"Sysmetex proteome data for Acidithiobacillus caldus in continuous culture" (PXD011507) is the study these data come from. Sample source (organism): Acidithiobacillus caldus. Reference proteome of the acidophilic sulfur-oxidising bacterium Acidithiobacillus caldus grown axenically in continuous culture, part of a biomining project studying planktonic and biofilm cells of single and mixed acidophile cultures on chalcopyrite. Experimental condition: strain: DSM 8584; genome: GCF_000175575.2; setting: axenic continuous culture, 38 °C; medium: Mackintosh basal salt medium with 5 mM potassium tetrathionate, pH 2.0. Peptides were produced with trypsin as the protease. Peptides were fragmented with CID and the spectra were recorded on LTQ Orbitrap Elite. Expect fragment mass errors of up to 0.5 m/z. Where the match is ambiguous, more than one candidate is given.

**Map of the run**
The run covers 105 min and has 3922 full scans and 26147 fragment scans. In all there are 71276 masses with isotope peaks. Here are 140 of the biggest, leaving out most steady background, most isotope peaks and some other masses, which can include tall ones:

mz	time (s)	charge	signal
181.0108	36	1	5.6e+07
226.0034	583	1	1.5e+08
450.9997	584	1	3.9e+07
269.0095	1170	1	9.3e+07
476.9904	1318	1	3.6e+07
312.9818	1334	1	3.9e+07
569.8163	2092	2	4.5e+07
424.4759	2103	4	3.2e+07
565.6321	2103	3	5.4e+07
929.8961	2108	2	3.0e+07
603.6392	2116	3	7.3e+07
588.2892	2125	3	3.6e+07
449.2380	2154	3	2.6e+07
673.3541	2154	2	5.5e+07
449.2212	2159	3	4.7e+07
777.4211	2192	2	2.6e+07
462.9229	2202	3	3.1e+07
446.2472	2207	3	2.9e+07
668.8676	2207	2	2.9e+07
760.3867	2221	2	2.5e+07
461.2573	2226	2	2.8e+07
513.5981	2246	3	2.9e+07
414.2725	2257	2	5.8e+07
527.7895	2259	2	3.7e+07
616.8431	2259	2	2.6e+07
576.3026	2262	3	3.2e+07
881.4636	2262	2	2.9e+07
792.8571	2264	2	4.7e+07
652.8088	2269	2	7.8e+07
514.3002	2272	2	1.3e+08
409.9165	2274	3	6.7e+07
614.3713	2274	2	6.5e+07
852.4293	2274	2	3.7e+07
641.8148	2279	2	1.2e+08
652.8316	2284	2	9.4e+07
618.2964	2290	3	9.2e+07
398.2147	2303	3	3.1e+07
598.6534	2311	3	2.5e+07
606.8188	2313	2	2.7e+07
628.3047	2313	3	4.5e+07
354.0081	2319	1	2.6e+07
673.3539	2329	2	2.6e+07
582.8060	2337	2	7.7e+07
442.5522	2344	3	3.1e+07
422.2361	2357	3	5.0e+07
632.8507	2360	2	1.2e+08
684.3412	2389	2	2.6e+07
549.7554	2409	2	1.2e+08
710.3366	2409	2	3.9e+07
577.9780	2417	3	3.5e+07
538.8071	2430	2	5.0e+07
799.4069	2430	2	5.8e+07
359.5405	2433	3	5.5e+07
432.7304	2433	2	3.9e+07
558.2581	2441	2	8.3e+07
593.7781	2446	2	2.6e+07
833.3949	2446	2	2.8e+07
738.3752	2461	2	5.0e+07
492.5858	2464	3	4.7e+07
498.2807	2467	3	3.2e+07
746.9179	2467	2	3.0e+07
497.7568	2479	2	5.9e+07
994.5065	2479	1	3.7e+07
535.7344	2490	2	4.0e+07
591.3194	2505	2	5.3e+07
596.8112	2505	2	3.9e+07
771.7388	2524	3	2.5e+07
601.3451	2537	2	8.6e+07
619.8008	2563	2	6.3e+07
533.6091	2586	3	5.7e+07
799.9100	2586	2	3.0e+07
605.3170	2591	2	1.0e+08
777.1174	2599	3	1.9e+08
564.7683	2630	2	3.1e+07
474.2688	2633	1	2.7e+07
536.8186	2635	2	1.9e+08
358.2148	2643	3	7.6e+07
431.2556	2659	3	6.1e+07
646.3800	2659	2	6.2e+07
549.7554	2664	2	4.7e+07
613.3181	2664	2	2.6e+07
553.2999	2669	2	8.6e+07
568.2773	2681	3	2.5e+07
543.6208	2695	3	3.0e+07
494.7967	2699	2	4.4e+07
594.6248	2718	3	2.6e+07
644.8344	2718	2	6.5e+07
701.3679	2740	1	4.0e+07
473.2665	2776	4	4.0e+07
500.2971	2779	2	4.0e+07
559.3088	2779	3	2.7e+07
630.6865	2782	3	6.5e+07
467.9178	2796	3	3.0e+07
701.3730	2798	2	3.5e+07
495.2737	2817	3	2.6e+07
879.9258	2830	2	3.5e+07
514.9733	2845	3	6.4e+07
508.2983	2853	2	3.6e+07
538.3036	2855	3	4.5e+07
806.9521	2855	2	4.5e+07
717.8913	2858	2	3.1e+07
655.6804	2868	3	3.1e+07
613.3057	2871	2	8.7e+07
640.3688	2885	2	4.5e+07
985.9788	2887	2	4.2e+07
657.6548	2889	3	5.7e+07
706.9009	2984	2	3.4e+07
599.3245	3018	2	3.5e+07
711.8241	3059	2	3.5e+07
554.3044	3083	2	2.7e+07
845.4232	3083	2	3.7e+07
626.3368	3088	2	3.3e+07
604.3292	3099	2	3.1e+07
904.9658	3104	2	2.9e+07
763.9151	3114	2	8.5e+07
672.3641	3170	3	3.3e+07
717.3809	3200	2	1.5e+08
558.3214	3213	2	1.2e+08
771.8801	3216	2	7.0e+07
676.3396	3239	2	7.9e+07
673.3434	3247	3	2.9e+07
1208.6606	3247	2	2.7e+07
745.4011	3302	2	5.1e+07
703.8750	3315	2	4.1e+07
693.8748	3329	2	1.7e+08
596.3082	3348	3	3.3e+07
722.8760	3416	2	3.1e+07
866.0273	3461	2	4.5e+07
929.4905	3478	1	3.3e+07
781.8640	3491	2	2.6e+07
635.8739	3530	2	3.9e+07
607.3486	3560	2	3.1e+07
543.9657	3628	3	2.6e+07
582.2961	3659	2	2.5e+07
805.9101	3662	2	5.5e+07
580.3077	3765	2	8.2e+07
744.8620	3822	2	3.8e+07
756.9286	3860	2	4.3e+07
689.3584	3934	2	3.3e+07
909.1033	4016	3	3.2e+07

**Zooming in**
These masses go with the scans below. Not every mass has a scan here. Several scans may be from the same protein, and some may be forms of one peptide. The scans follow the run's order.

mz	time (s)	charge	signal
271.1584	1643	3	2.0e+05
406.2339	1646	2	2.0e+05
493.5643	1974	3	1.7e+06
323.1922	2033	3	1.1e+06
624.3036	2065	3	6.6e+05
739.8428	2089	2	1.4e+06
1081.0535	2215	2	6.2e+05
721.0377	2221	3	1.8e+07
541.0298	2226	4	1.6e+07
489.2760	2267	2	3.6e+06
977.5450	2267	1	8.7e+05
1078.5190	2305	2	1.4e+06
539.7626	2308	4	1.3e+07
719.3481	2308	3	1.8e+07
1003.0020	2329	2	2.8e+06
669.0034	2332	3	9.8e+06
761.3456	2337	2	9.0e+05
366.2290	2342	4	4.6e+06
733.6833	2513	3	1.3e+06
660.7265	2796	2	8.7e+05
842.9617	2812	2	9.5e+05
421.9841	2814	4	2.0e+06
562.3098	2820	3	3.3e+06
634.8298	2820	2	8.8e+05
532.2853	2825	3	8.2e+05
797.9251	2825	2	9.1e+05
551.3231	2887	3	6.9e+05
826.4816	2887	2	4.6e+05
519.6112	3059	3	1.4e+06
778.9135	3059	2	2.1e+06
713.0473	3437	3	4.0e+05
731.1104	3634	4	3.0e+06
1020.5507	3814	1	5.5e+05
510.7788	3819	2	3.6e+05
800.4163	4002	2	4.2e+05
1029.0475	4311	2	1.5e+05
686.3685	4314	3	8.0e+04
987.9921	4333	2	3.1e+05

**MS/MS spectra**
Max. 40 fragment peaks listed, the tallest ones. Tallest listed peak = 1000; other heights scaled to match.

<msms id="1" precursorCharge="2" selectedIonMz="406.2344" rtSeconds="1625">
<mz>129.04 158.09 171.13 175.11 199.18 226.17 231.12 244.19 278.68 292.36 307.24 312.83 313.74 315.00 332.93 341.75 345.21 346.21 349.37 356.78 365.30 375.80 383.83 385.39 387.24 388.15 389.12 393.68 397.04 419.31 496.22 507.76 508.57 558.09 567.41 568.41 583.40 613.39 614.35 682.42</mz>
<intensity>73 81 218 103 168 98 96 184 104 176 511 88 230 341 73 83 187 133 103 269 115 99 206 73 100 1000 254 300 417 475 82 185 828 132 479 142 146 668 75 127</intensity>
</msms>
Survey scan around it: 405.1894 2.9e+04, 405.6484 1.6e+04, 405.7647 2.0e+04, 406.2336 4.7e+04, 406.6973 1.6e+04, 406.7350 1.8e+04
Best match: VVGHPFR
Match probability: 85%
Competing matches: none in contention
Ion assignments: y5 at 613.39 | y5(2+) at 307.24 | y3 at 419.31 | prec-H2O(2+) at 397.04 | y6(2+) at 356.78 | a2 at 171.13 | b2 at 199.18 | y4(2+) at 278.68 | y1 at 175.11 | y1-NH3 at 158.09 | y5 isotope at 614.35

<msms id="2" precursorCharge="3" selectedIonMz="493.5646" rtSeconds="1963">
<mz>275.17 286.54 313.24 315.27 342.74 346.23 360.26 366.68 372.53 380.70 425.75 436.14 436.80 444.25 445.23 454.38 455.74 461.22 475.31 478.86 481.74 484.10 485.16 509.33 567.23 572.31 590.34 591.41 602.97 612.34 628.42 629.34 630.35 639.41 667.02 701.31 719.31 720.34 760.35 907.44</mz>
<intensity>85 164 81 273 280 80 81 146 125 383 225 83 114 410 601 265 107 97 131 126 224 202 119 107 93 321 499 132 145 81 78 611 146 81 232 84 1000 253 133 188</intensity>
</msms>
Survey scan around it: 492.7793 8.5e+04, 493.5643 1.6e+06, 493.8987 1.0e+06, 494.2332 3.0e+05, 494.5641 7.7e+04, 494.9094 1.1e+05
Best match: RGVMQGMEDEAGAK
Match probability: 99%
Competing matches: none in contention
Ion assignments: y7 at 719.31 | b6 at 629.34 | b8(2+) at 445.23 | y6 at 590.34 | b4 at 444.25 | b7(2+) at 380.70 | b5 at 572.31 | b6(2+) at 315.27 | y9(2+) at 454.38 | y7 isotope at 720.34 | b13(2+) at 667.02 | y8(2+) at 425.75 | y9 at 907.44 | b6 isotope at 630.35 | b11(2+) at 602.97 | b7 at 760.35 | y6 isotope at 591.41 | y5 at 475.31 | b10(2+) at 567.23 | y3 at 275.17 | y7-H2O at 701.31 | y7(2+) at 360.26 | b6-NH3 at 612.34 | b3 at 313.24 | y4 at 346.23

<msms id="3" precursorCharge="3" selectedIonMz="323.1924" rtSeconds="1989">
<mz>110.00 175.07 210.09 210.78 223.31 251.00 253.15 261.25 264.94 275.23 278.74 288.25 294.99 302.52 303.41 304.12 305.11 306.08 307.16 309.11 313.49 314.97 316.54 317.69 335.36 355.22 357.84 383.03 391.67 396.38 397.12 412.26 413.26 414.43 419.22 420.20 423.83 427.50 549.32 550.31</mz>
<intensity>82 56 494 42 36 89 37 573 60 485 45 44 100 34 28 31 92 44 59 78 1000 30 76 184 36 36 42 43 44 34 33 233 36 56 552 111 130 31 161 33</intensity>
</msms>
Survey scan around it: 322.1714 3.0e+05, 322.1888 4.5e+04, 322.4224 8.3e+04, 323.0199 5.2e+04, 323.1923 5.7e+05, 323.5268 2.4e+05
Compared with scan 1, this peptide measures about 156.10 Da heavier. Recurring here: scan 1's y1, y3, y4(2+) and y5(2+). Moved by the same mass: that scan's b2 to 355.22 (b3 here).
Best match: RVVGHPFR
Match probability: 85%
Competing matches: none in contention
Ion assignments: y3 at 419.22 | y3(2+) at 210.09 | b5(2+) at 275.23 | b4 at 412.26 | b5 at 549.32 | y3 isotope at 420.20 | y2-NH3 at 305.11 | imm H at 110.00 | y5(2+) at 307.16 | y1 at 175.07 | y4(2+) at 278.74 | b3 at 355.22 | b4 isotope at 413.26 | b5 isotope at 550.31

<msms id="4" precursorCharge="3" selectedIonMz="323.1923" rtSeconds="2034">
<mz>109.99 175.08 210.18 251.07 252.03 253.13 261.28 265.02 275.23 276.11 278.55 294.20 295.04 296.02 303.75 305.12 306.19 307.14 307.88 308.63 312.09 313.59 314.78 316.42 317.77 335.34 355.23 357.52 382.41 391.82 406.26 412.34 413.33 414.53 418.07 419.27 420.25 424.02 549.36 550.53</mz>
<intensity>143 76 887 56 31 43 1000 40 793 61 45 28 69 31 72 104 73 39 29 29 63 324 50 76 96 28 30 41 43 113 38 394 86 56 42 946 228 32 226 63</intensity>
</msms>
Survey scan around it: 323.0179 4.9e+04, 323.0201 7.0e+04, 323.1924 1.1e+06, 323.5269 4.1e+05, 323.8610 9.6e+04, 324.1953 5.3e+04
The same precursor as scan 3. Recurring here: scan 3's b3, b4, b5, b5(2+), y1, y3 and y3(2+).
Best match: RVVGHPFR
Match probability: 85%
Competing matches: none in contention
Ion assignments: y3 at 419.27 | y3(2+) at 210.18 | b5(2+) at 275.23 | b4 at 412.34 | y3 isotope at 420.25 | b5 at 549.36 | imm H at 109.99 | y2-NH3 at 305.12 | b4 isotope at 413.33 | y1 at 175.08 | b5 isotope at 550.53 | y7(2+) at 406.26 | b3 at 355.23

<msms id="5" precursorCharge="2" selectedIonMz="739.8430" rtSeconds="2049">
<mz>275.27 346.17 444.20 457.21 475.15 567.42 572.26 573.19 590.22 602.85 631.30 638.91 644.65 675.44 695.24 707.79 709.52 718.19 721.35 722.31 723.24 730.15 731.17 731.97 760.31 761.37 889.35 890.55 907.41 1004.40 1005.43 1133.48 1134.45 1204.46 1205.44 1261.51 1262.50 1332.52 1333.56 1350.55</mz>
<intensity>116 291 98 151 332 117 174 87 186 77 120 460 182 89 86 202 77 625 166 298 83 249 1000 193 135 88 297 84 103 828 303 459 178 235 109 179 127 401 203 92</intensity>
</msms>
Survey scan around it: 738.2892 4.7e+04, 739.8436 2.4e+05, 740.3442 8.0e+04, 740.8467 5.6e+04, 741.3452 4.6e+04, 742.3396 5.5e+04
The same neutral mass as scan 2, in a different charge state. Recurring here: scan 2's b7, b10(2+), b11(2+), y3, y4, y5, y6 and y9.
Best match: RGVMQGMEDEAGAK
Match probability: 99%
Competing matches: none in contention
Ion assignments: prec-H2O(2+) at 731.17 | b9 at 1004.40 | b10 at 1133.48 | b13 at 1332.52 | y5 at 475.15 | b9 isotope at 1005.43 | b8 at 889.35 | y4 at 346.17 | b11 at 1204.46 | b13 isotope at 1333.56 | y6 at 590.22 | b12 at 1261.51 | b10 isotope at 1134.45 | b5 at 572.26 | y5-H2O at 457.21 | b7 at 760.31 | b12 isotope at 1262.50 | b12(2+) at 631.30 | b10(2+) at 567.42 | y3 at 275.27 | b11 isotope at 1205.44 | y9 at 907.41 | b4 at 444.20 | b8 isotope at 890.55 | b11(2+) at 602.85

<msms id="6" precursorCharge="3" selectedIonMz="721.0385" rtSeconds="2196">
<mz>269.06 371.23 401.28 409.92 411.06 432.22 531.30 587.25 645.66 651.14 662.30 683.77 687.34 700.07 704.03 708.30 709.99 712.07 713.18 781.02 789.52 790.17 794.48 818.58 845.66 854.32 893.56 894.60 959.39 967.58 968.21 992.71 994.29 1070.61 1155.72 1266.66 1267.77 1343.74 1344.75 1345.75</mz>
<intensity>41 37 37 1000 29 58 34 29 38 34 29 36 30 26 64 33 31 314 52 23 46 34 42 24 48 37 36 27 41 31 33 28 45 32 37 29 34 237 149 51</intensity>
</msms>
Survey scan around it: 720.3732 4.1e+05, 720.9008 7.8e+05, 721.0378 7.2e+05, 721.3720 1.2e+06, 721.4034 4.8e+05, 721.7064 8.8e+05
Best match: LNNLEYNPNRDPQVYRR
Match probability: 90%
Competing matches: none in contention
Ion assignments: y6(2+) at 409.92 | b12-H2O(2+) at 712.07 | b11 at 1343.74 | b11 isotope at 1344.75 | y12(2+) at 789.52 | b16(2+) at 994.29 | y10(2+) at 651.14 | y15(2+) at 967.58 | y6 at 818.58

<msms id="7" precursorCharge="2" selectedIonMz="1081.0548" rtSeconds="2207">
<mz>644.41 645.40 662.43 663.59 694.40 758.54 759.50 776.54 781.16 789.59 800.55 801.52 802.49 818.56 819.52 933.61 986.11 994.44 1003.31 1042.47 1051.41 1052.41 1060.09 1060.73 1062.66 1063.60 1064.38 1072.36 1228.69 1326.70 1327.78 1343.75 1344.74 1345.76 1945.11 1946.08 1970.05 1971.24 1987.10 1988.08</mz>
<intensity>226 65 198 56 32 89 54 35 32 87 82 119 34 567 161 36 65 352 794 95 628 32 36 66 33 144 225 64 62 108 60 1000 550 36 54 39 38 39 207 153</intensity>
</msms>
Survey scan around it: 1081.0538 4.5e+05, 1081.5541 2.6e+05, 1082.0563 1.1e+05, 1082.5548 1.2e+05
The same neutral mass as scan 6, in a different charge state and at about the same time. The peaks in common include scan 6's b11, b16(2+), y6 and y12(2+).
Best match: LNNLEYNPNRDPQVYRR
Match probability: 90%
Competing matches: none in contention
Ion assignments: b11 at 1343.75 | y6 at 818.56 | b11 isotope at 1344.74 | b16(2+) at 994.44 | b16 at 1987.10 | y6 isotope at 819.52 | b16 isotope at 1988.08 | y6-NH3 at 801.52 | b11-NH3 at 1326.70 | y12(2+) at 789.59 | y6-H2O at 800.55 | prec-H2O(2+) at 1072.36 | b10 at 1228.69 | b11-NH3 isotope at 1327.78 | b16-NH3 isotope at 1971.24 | b16-NH3 at 1970.05 | y7 at 933.61 | y6-NH3 isotope at 802.49

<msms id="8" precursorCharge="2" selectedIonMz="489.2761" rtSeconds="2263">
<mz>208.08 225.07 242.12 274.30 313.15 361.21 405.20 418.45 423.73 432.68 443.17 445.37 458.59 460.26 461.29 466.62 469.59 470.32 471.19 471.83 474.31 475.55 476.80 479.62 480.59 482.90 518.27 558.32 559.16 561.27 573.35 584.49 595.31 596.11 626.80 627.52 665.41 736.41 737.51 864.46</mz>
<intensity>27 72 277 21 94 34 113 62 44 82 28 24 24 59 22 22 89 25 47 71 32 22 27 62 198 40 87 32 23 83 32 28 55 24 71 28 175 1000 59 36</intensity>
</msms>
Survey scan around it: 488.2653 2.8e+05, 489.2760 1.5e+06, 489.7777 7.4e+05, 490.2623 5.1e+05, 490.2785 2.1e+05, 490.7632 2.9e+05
Best match: IQAFLGGSGK
Match probability: 99%
Competing matches: none in contention
Ion assignments: y8 at 736.41 | b2 at 242.12 | prec-H2O(2+) at 480.59 | y7 at 665.41 | y5 at 405.20 | b3 at 313.15 | y6 at 518.27 | y9(2+) at 432.68 | b2-NH3 at 225.07 | b4 at 460.26 | y8 isotope at 737.51 | y9 at 864.46 | b5 at 573.35 | b4-NH3 at 443.17 | b4 isotope at 461.29

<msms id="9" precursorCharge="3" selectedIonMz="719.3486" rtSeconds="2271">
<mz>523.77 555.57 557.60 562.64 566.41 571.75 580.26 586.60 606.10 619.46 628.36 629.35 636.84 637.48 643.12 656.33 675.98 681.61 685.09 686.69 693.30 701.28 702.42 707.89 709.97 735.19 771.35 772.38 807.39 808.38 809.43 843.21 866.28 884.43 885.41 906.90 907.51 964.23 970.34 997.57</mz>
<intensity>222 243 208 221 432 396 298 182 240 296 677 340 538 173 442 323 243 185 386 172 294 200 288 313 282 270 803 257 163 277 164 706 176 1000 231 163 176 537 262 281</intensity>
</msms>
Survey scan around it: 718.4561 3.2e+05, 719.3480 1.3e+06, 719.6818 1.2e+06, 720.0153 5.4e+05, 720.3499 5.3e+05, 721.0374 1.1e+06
Best match: NDNQSESRDLLLDTEAHAK
Match probability: 99%
Competing matches: none in contention
Ion assignments: y8 at 884.43 | y7 at 771.35 | y15(2+) at 843.21 | b11(2+) at 636.84 | y17(2+) at 964.23 | y17(3+) at 643.12 | y6 at 656.33 | b10(2+) at 580.26 | b12(2+) at 693.30 | y9 at 997.57 | y13(2+) at 735.19 | y7 isotope at 772.38 | y8 isotope at 885.41 | b9(2+) at 523.77 | y16(2+) at 906.90

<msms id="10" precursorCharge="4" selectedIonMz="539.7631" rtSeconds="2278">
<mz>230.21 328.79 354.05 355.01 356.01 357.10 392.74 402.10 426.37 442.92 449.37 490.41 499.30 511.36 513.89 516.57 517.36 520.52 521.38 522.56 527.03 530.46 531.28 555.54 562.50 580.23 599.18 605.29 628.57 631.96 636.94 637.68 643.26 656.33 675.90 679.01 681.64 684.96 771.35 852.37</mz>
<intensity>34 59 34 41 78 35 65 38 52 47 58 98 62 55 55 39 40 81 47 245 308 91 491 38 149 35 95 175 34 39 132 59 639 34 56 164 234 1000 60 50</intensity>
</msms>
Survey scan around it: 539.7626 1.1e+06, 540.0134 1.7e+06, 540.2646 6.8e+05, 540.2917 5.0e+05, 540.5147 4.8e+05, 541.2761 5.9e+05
Same neutral mass as scan 9, in a different charge state and at about the same time. The peaks in common include that scan's b10(2+), b11(2+), y6, y7 and y17(3+).
Best match: NDNQSESRDLLLDTEAHAK
Match probability: 99%
Competing matches: none in contention
Ion assignments: y17(3+) at 643.26 | a5 at 531.28 | y18(3+) at 681.64 | y16(3+) at 605.29 | y15(3+) at 562.50 | b11(2+) at 636.94 | y13(3+) or y9-H2O(2+) at 490.41 | y16-H2O(3+) at 599.18 | y9(2+) at 499.30 | y7 at 771.35 | y6(2+) at 328.79 | y4 at 426.37 | y8(2+) at 442.92 | b10(2+) at 580.23 | y6 at 656.33 | b2 at 230.21

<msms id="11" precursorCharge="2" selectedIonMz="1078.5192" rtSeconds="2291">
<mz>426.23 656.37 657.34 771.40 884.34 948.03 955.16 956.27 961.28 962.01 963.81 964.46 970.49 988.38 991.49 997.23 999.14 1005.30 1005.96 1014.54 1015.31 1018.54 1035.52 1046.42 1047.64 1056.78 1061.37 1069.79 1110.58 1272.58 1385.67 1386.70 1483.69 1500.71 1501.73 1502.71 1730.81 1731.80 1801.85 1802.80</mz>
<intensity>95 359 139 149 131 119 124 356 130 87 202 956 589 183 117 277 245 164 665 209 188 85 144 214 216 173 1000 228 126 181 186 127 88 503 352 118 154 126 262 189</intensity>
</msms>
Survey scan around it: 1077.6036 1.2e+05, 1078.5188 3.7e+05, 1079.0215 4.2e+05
Same neutral mass as scan 9, at another charge and at about the same time. The peaks in common include scan 9's y6, y7, y8 and y17(2+).
Best match: NDNQSESRDLLLDTEAHAK
Match probability: 99%
Competing matches: none in contention
Ion assignments: y17(2+) at 964.46 | b13 at 1500.71 | y6 at 656.37 | b13 isotope at 1501.73 | b16 at 1801.85 | prec-H2O(2+) at 1069.79 | b9 at 1046.42 | b16 isotope at 1802.80 | b12 at 1385.67 | b11 at 1272.58 | b15 at 1730.81 | y7 at 771.40 | y6 isotope at 657.34 | y8 at 884.34 | b12 isotope at 1386.70 | b15 isotope at 1731.80 | y10 at 1110.58 | y17-H2O(2+) at 955.16 | y4 at 426.23 | b13-NH3 at 1483.69

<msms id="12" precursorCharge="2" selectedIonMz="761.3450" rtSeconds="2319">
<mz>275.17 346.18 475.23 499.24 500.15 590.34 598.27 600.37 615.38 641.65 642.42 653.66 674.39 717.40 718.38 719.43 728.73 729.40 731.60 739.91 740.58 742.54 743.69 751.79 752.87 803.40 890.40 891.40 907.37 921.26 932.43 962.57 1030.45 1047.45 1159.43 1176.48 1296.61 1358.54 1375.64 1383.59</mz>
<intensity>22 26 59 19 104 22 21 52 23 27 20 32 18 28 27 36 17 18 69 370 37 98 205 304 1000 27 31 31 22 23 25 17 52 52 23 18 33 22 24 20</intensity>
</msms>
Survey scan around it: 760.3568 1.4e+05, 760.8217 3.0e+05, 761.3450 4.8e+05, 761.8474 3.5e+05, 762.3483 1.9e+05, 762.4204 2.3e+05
Against scan 2, the neutral mass is about 43.00 Da heavier. Shared peaks include that scan's y3, y4, y5, y6, y7 and y9. Moved by the same mass: that scan's b5 to 615.38, b7 to 803.40.
Best match: [+43.0058]-RGVMQGMEDEAGAK
Match probability: 70%
Competing matches: none in contention
Ion assignments: y5 at 475.23 | b9-NH3 at 1030.45 | b9 at 1047.45 | y7 at 719.43 | y9-NH3 at 890.40 | b7 at 803.40 | y4 at 346.18 | b8 at 932.43 | b13 at 1375.64 | b10-NH3 at 1159.43 | b5 at 615.38 | b13-NH3 at 1358.54 | y3 at 275.17 | y9 at 907.37 | y6 at 590.34 | b5-NH3 at 598.27 | b10 at 1176.48

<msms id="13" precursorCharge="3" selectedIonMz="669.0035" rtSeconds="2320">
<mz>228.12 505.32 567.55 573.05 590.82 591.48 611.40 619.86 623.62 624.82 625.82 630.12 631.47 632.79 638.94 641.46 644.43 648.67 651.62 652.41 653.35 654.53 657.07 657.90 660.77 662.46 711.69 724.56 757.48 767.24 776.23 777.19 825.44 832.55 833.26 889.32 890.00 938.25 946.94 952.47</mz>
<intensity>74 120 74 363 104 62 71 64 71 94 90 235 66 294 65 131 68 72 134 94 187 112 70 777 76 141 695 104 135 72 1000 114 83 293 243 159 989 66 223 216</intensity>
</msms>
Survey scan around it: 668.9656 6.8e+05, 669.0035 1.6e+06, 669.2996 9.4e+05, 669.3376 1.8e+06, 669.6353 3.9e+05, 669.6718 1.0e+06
Against scan 6, this peptide measures about 156.10 Da lighter. Shifted by that mass, divided by the ion's charge: that scan's y6 to 662.46 (y5 here), y10(2+) to 573.05 (y9(2+) here), y12(2+) to 711.69 (y11(2+) here), y15(2+) to 889.32 (y14(2+) here).
Best match: LNNLEYNPNRDPQVYR
Match probability: 99%
Competing matches: none in contention
Ion assignments: y12(2+) at 776.23 | y11(2+) at 711.69 | y9(2+) at 573.05 | y13(2+) at 832.55 | y10(2+) at 630.12 | y15(2+) at 946.94 | y14(2+) at 889.32 | y5 at 662.46 | b14-H2O(2+) at 825.44 | b2 at 228.12 | y5-H2O at 644.43 | y15(3+) at 631.47

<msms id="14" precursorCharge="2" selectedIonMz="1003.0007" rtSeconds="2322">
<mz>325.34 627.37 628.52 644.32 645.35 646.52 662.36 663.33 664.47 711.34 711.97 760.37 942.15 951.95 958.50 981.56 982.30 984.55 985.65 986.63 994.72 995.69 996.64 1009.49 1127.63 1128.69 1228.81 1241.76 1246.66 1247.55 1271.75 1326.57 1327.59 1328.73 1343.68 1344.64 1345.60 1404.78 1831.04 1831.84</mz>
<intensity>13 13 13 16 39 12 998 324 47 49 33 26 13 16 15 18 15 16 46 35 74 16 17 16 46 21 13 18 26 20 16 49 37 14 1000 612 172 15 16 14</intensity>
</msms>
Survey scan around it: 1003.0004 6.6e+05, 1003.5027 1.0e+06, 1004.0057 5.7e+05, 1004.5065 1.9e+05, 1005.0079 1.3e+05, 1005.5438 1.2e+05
Compared with scan 6, the neutral mass is about 156.11 Da lighter. Shared peaks include that scan's b11. Shifted by that mass, divided by the ion's charge: that scan's y6 to 662.36 (y5 here), y12(2+) to 711.34 (y11(2+) here).
Best match: LNNLEYNPNRDPQVYR
Match probability: 90%
Competing matches: none in contention
Ion assignments: b11 at 1343.68 | y5 at 662.36 | b11 isotope at 1344.64 | y5 isotope at 663.33 | y11(2+) at 711.34 | b11-NH3 at 1326.57 | y9-NH3 at 1127.63 | y5-NH3 at 645.35 | b11-NH3 isotope at 1327.59 | y6-NH3 at 760.37 | y9-NH3 isotope at 1128.69 | b8 at 958.50 | y5-NH3 isotope at 646.52

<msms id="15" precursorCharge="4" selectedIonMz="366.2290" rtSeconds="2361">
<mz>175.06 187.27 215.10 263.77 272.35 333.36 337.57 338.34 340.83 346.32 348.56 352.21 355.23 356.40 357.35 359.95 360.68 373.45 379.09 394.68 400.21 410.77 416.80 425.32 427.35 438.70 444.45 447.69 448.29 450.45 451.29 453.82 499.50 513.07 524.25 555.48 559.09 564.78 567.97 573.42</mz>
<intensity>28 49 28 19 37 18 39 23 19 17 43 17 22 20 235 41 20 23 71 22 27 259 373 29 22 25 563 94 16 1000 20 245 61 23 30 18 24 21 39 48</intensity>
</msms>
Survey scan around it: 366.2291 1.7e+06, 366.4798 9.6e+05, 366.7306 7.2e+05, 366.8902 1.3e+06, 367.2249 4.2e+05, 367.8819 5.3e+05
Best match: unknown

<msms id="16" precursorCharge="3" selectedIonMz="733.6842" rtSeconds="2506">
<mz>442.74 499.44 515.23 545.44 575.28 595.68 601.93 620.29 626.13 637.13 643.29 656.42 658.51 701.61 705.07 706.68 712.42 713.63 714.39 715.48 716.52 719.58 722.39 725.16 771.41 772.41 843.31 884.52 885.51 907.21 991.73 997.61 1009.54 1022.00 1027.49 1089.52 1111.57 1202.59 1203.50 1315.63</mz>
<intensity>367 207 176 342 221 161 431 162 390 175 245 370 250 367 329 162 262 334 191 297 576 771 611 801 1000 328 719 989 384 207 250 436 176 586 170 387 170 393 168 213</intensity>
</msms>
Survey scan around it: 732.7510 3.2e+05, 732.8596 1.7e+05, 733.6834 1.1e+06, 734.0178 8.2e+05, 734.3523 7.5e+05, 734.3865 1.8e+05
Compared with scan 9, this peptide measures about 43.01 Da heavier. Shared peaks include scan 9's y6, y7, y8, y9, y15(2+), y16(2+) and y17(3+). Shifted by that mass, divided by the ion's charge: that scan's b9(2+) to 545.44, b10(2+) to 601.93, b11(2+) to 658.51.
Best match: [+43.0058]-NDNQSESRDLLLDTEAHAK
Match probability: 80%
Competing matches: none in contention
Ion assignments: y7 at 771.41 | y8 at 884.52 | y15(2+) at 843.31 | y9 at 997.61 | b10(2+) at 601.93 | b10 at 1202.59 | b9 at 1089.52 | y8 isotope at 885.51 | y6 at 656.42 | b9(2+) at 545.44 | b17(2+) at 991.73 | b11(2+) at 658.51 | y17(3+) at 643.29 | b11 at 1315.63 | y16(2+) at 907.21 | y9(2+) at 499.44 | b4 at 515.23 | b10 isotope at 1203.50

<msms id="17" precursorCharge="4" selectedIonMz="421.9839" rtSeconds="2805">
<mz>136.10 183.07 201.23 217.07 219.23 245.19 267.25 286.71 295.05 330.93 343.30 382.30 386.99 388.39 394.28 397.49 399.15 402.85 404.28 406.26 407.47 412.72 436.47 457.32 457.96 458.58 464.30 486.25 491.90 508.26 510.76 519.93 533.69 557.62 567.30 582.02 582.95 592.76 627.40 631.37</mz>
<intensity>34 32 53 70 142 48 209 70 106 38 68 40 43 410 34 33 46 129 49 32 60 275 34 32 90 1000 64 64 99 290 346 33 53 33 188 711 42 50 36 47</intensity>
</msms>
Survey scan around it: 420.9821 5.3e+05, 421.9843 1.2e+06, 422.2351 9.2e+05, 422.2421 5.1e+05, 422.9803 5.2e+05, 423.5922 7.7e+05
Best match: YMEVPGHVAEAIIKK
Match probability: 99%
Competing matches: none in contention
Ion assignments: y11(2+) at 582.02 | y3 at 388.39 | a2 at 267.25 | b2 at 295.05 | b11(2+) at 592.76 | y12(2+) at 631.37 | y7(2+) at 386.99 | y8(2+) at 436.47 | b8(2+) at 457.32

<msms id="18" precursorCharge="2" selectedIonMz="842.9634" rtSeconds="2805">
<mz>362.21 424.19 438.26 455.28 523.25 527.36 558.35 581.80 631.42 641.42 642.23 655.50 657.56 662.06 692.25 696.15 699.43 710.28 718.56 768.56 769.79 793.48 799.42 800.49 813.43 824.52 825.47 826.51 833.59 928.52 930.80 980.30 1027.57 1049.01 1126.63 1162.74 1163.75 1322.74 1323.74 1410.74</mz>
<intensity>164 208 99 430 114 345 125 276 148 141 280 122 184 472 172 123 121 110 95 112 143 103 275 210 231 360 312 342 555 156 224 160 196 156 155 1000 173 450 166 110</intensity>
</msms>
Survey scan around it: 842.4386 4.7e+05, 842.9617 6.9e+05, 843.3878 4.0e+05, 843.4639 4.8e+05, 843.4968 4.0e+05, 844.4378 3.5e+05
Best match: YMEVPGHVAEAIIKK
Match probability: 90%
Competing matches: none in contention
Ion assignments: y11 at 1162.74 | prec-H2O(2+) at 833.59 | y11(2+) at 581.80 | b3 at 424.19 | y11 isotope at 1163.75 | y12(2+) at 631.42 | y13(2+) at 696.15 | b4 at 523.25 | b13 at 1410.74

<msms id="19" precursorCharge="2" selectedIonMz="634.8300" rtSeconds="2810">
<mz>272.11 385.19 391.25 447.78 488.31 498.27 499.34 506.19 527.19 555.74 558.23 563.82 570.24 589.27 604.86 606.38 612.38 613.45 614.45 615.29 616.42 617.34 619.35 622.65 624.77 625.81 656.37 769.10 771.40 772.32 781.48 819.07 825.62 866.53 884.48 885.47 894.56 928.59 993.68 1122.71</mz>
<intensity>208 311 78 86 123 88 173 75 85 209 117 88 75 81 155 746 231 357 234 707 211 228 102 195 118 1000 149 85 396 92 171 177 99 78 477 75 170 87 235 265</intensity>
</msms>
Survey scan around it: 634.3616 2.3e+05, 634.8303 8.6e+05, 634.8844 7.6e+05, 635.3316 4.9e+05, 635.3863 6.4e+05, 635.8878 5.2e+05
Relative to scan 10, this peptide measures about 887.38 Da lighter. Recurring here: that scan's y6, y7 and y9(2+).
Best match: [+43.0058]-DLLLDTEAHAK
Match probability: 70%
Competing matches: none in contention
Ion assignments: prec-H2O(2+) at 625.81 | y8 at 884.48 | y7 at 771.40 | b5 at 613.45 | b3 at 385.19 | b10 at 1122.71 | b2 at 272.11 | y9(2+) at 499.34 | y6 at 656.37 | y7 isotope at 772.32 | b4 at 498.27 | y8-H2O at 866.53 | y8 isotope at 885.47

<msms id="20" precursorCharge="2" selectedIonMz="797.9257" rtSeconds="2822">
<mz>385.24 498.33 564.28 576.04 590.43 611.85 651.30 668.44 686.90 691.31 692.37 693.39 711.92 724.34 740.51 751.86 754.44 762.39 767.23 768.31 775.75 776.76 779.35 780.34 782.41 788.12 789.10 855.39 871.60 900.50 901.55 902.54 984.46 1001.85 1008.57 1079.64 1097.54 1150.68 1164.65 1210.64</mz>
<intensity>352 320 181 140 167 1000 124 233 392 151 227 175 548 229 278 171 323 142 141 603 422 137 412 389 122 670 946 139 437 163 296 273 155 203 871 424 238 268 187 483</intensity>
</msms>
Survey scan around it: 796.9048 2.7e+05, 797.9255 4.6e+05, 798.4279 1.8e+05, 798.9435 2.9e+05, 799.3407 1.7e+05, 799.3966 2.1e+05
Best match: ATSGQAAHMELLPIR
Match probability: 99%
Competing matches: none in contention
Ion assignments: prec-H2O(2+) at 789.10 | y8 at 1008.57 | y13(2+) at 711.92 | b12 at 1210.64 | y7 at 871.60 | y9 at 1079.64 | y3 at 385.24 | y4 at 498.33 | y6 at 740.51 | y10 at 1150.68 | b11 at 1097.54 | y12(2+) at 668.44 | b8 at 724.34 | b10 at 984.46 | y14(2+) at 762.39 | y10(2+) at 576.04 | b9 at 855.39

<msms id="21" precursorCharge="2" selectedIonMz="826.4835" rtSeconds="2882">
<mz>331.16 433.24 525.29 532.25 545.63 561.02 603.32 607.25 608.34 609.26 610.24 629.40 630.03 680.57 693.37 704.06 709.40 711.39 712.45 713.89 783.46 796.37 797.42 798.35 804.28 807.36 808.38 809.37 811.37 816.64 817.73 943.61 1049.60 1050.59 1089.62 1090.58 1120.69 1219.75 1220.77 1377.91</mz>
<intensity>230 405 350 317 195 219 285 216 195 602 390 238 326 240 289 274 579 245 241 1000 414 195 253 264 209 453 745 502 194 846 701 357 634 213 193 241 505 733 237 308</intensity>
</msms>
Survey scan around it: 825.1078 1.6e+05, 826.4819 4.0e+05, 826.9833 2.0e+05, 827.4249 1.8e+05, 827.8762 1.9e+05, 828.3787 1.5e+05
Best match: LNLRPDQIVAVSAQK
Match probability: 90%
Competing matches: none in contention
Ion assignments: b11 at 1219.75 | b9 at 1049.60 | b6 at 709.40 | b10 at 1120.69 | y4 at 433.24 | y9 at 943.61 | b9(2+) at 525.29 | y5 at 532.25 | b13 at 1377.91 | y6 at 603.32 | y13-H2O(2+) at 704.06 | y8-H2O at 797.42 | b11 isotope at 1220.77 | b10(2+) at 561.02 | b9 isotope at 1050.59

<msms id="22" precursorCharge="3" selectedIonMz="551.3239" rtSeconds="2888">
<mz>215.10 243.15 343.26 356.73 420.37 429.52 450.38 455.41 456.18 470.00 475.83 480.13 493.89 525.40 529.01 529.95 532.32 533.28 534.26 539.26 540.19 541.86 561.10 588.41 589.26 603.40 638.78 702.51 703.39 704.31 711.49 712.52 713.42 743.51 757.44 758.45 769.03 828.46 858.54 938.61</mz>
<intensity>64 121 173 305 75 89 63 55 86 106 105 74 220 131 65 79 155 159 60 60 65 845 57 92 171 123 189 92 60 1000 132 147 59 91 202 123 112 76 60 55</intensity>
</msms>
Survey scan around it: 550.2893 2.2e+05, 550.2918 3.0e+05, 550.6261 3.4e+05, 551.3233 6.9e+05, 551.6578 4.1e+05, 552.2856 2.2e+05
The same neutral mass as scan 21, at another charge and at about the same time. Recurring here: that scan's b9(2+), b10(2+), y5 and y6.
Best match: LNLRPDQIVAVSAQK
Match probability: 90%
Competing matches: none in contention
Ion assignments: y13-H2O(2+) or y13-NH3(2+) at 704.31 | y5 at 532.32 | b9(2+) at 525.40 | y6 at 603.40 | b8(2+) or y13(3+) at 475.83 | y7 at 702.51 | y10(2+) at 529.95 | b10(2+) at 561.10

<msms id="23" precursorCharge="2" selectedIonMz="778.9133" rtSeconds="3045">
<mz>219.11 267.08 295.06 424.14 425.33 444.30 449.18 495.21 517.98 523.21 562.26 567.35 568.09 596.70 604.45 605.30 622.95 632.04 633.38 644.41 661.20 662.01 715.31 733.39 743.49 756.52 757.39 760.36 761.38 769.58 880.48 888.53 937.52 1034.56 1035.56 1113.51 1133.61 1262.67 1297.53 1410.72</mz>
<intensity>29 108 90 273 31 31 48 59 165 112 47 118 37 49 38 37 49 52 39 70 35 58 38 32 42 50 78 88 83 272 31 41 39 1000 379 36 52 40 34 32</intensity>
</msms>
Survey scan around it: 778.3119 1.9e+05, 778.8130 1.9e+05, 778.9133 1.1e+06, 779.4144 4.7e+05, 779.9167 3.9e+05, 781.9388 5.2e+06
Relative to scan 17, the neutral mass is about 128.09 Da lighter. The peaks in common include scan 17's b2. Moved by the same mass, divided by the ion's charge: that scan's y11(2+) to 517.98 (y10(2+) here), y12(2+) to 567.35 (y11(2+) here).
Best match: YMEVPGHVAEAIIK
Match probability: 99%
Competing matches: none in contention
Ion assignments: y10 at 1034.56 | y10 isotope at 1035.56 | b3 at 424.14 | y10(2+) at 517.98 | y11(2+) at 567.35 | b4 at 523.21 | a2 at 267.08 | b2 at 295.06 | y6 at 644.41 | a4 at 495.21 | y12(2+) at 632.04 | y11 at 1133.61 | y12-H2O(2+) at 622.95 | y7 at 743.49 | y12 at 1262.67 | y9 at 937.52 | b10 at 1113.51 | b12 at 1297.53 | b13 at 1410.72 | b3 isotope at 425.33 | y4 at 444.30 | y8 at 880.48

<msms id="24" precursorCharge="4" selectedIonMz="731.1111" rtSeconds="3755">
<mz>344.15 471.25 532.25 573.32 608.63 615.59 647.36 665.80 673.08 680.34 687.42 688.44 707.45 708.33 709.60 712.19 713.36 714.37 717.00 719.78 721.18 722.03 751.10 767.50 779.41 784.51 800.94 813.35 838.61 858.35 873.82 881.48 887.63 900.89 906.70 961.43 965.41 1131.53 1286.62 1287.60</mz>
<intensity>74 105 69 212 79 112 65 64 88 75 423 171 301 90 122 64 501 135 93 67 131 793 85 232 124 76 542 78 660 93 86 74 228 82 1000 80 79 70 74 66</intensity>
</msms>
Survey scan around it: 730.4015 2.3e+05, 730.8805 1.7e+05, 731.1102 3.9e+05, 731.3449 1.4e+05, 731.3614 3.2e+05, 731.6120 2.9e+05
Best match: not identified

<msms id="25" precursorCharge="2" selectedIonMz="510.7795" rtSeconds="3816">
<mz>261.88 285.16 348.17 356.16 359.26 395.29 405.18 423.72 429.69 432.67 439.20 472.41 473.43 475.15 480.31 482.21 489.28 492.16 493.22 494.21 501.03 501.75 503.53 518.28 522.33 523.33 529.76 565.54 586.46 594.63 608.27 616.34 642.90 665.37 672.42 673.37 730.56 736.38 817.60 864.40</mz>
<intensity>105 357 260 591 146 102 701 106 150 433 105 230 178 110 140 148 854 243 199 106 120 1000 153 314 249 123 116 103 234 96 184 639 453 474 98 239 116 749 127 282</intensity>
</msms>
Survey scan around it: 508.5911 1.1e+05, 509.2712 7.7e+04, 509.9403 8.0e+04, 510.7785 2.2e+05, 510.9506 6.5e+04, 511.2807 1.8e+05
Relative to scan 8, the neutral mass is about 43.01 Da heavier. Recurring here: that scan's y5, y6, y7, y8, y9 and y9(2+). Shifted by that mass: that scan's b2 to 285.16, b3 to 356.16, b5 to 616.34.
Best match: [+43.0058]-IQAFLGGSGK
Match probability: 90%
Competing matches: none in contention
Ion assignments: prec-H2O(2+) at 501.75 | y8 at 736.38 | y5 at 405.18 | b5 at 616.34 | b3 at 356.16 | y7 at 665.37 | y9(2+) at 432.67 | b2 at 285.16 | y6 at 518.28 | y9 at 864.40 | y4 at 348.17 | b6 at 673.37

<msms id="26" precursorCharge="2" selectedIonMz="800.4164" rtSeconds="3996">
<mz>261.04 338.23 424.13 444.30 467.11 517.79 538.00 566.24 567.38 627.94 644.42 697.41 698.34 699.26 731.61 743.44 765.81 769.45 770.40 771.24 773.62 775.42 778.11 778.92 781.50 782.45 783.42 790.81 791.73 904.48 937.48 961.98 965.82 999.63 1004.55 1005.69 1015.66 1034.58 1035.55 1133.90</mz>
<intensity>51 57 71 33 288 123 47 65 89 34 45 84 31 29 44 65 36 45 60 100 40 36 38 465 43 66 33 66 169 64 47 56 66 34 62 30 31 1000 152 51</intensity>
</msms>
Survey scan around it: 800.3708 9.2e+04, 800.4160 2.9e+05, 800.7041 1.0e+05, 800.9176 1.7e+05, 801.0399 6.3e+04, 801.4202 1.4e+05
Compared with scan 23, the neutral mass is about 43.01 Da heavier. The peaks in common include that scan's y4, y6, y7, y9, y10, y10(2+) and y11(2+). Shifted by that mass: that scan's b2 to 338.23, b3 to 467.11, b4 to 566.24.
Best match: [+43.0058]-YMEVPGHVAEAIIK
Match probability: 85%
Competing matches: none in contention
Ion assignments: y10 at 1034.58 | b3 at 467.11 | prec-H2O(2+) at 791.73 | y10 isotope at 1035.55 | y10(2+) at 517.79 | y11(2+) at 567.38 | y13(2+) at 697.41 | y7 at 743.44 | b4 at 566.24 | b2 at 338.23 | y9 at 937.48 | y6 at 644.42 | y4 at 444.30

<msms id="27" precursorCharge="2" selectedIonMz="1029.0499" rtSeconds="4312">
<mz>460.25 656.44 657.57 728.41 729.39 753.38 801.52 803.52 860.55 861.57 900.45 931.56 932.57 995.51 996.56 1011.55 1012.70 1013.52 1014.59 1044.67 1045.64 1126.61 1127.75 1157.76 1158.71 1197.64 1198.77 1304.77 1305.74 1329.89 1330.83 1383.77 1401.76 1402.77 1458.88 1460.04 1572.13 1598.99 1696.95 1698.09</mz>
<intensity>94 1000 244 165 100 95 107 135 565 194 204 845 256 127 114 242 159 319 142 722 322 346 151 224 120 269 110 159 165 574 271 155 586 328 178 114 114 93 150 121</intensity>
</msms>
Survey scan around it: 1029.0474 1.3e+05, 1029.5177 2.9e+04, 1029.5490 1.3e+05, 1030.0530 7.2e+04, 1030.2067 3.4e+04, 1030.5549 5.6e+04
Best match: GVEEALEN[+0.9840]GIIAGFPVVDVK
Match probability: 90%
Competing matches: none in contention
Ion assignments: y6 at 656.44 | y9 at 931.56 | y10 at 1044.67 | b14 at 1401.76 | y13 at 1329.89 | y8 at 860.55 | b11 at 1126.61 | b14 isotope at 1402.77 | y10 isotope at 1045.64 | b10 at 1013.52 | y13 isotope at 1330.83 | b12 at 1197.64 | y9 isotope at 932.57 | y6 isotope at 657.57 | y11 at 1157.76 | b9 at 900.45 | y8 isotope at 861.57 | y14 at 1458.88 | b7 at 728.41 | b14-H2O at 1383.77 | b11 isotope at 1127.75 | b17 at 1696.95 | b10 isotope at 1014.59 | y7 at 803.52 | b10-H2O at 995.51 | b17 isotope at 1698.09 | y11 isotope at 1158.71 | y14 isotope at 1460.04 | b12 isotope at 1198.77 | b7 isotope at 729.39 | y4 at 460.25

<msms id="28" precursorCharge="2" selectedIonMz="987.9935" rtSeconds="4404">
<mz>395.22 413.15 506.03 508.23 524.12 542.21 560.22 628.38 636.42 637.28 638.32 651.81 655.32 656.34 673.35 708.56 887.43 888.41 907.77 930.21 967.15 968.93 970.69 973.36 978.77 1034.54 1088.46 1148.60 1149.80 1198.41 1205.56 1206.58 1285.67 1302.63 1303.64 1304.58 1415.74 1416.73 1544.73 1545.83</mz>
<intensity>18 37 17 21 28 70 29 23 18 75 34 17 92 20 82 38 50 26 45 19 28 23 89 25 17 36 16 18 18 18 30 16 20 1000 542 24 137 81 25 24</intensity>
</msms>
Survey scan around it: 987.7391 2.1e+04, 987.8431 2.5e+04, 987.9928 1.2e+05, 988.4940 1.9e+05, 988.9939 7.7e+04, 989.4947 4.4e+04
Best match: ESTLELPGNFSYELTFK
Match probability: 99%
Competing matches: none in contention
Ion assignments: y11 at 1302.63 | y11 isotope at 1303.64 | y12 at 1415.74 | b6-H2O at 655.32 | b6 at 673.35 | y12 isotope at 1416.73 | y5 at 637.28 | b5-H2O at 542.21 | y7 at 887.43 | y12(2+) at 708.56 | b4-H2O at 413.15 | y8 at 1034.54 | y5 isotope at 638.32 | y10 at 1205.56 | b5 at 560.22 | y7 isotope at 888.41 | y13 at 1544.73 | y13 isotope at 1545.83 | y4 at 508.23 | y11-NH3 at 1285.67 | y3 at 395.22 | y10 isotope at 1206.58 | b10 at 1088.46

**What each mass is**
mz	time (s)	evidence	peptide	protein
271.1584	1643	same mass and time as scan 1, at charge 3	VVGHPFR	Uncharacterized protein (A0A1E7YPX5)
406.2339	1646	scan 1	VVGHPFR	Uncharacterized protein (A0A1E7YPX5)
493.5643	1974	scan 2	RGVMQGMEDEAGAK	fusA
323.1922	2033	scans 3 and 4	RVVGHPFR	Uncharacterized protein (A0A1E7YPX5)
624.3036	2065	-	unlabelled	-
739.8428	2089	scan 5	RGVMQGMEDEAGAK	fusA
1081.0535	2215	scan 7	LNNLEYNPNRDPQVYRR	Uncharacterized protein (A0A1E7YPX5)
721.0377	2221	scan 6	LNNLEYNPNRDPQVYRR	Uncharacterized protein (A0A1E7YPX5)
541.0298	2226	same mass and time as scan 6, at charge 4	LNNLEYNPNRDPQVYRR	Uncharacterized protein (A0A1E7YPX5)
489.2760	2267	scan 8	IQAFLGGSGK	Uncharacterized protein (A0A1E7YPX5)
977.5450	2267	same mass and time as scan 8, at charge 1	IQAFLGGSGK	Uncharacterized protein (A0A1E7YPX5)
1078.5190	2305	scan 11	NDNQSESRDLLLDTEAHAK	Uncharacterized protein (A0A1E7YPX5)
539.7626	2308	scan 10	NDNQSESRDLLLDTEAHAK	Uncharacterized protein (A0A1E7YPX5)
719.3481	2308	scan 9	NDNQSESRDLLLDTEAHAK	Uncharacterized protein (A0A1E7YPX5)
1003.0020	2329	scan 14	LNNLEYNPNRDPQVYR	Uncharacterized protein (A0A1E7YPX5)
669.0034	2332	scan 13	LNNLEYNPNRDPQVYR	Uncharacterized protein (A0A1E7YPX5)
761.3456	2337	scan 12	[+43.0058]-RGVMQGMEDEAGAK (uncertain)	fusA, if the peptide is right
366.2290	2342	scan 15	unlabelled	-
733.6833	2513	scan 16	[+43.0058]-NDNQSESRDLLLDTEAHAK (uncertain)	Uncharacterized protein (A0A1E7YPX5), if the peptide is right
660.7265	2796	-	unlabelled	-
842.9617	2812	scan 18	YMEVPGHVAEAIIKK	fusA
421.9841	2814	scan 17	YMEVPGHVAEAIIKK	fusA
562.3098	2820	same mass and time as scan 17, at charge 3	YMEVPGHVAEAIIKK	fusA
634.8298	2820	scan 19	[+43.0058]-DLLLDTEAHAK (uncertain)	Uncharacterized protein (A0A1E7YPX5), if the peptide is right
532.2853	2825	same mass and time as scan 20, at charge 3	ATSGQAAHMELLPIR	Dynamin N-terminal domain-containing protein (A0A1E7YU71)
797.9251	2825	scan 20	ATSGQAAHMELLPIR	Dynamin N-terminal domain-containing protein (A0A1E7YU71)
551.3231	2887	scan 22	LNLRPDQIVAVSAQK	Dynamin N-terminal domain-containing protein (A0A1E7YU71)
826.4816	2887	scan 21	LNLRPDQIVAVSAQK	Dynamin N-terminal domain-containing protein (A0A1E7YU71)
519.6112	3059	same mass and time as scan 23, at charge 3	YMEVPGHVAEAIIK	fusA
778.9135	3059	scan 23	YMEVPGHVAEAIIK	fusA
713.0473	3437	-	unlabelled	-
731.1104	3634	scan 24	unlabelled	-
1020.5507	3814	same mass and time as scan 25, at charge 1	[+43.0058]-IQAFLGGSGK	Uncharacterized protein (A0A1E7YPX5)
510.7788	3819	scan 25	[+43.0058]-IQAFLGGSGK	Uncharacterized protein (A0A1E7YPX5)
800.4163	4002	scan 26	[+43.0058]-YMEVPGHVAEAIIK	fusA
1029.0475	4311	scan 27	GVEEALEN[+0.9840]GIIAGFPVVDVK	fusA
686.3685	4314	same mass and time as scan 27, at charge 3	GVEEALEN[+0.9840]GIIAGFPVVDVK	fusA
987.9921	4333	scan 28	ESTLELPGNFSYELTFK	Uncharacterized protein (A0A1E7YPX5)

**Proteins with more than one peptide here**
- Scans 1, 3, 4, 6, 7, 8, 9, 10, 11, 13, 14, 25 and 28: 7 peptides of Uncharacterized protein (BAE27_02985, A0A1E7YPX5). These scans cover residues 11-44, 58-74 and 87-105 of its 107 residues. Scans 16 and 19 may belong here too.
- Scans 2, 5, 17, 18, 23, 26 and 27: 4 peptides of Elongation factor G (fusA, A0A1E7YXP9). These scans cover residues 551-570, 634-647 and 682-696 of its 699 residues. Scan 12 may belong here too.
- Scans 20, 21 and 22: 2 peptides of Dynamin N-terminal domain-containing protein (BAE30_10320, A0A1E7YU71). These scans cover residues 102-116 and 304-318 of its 658 residues.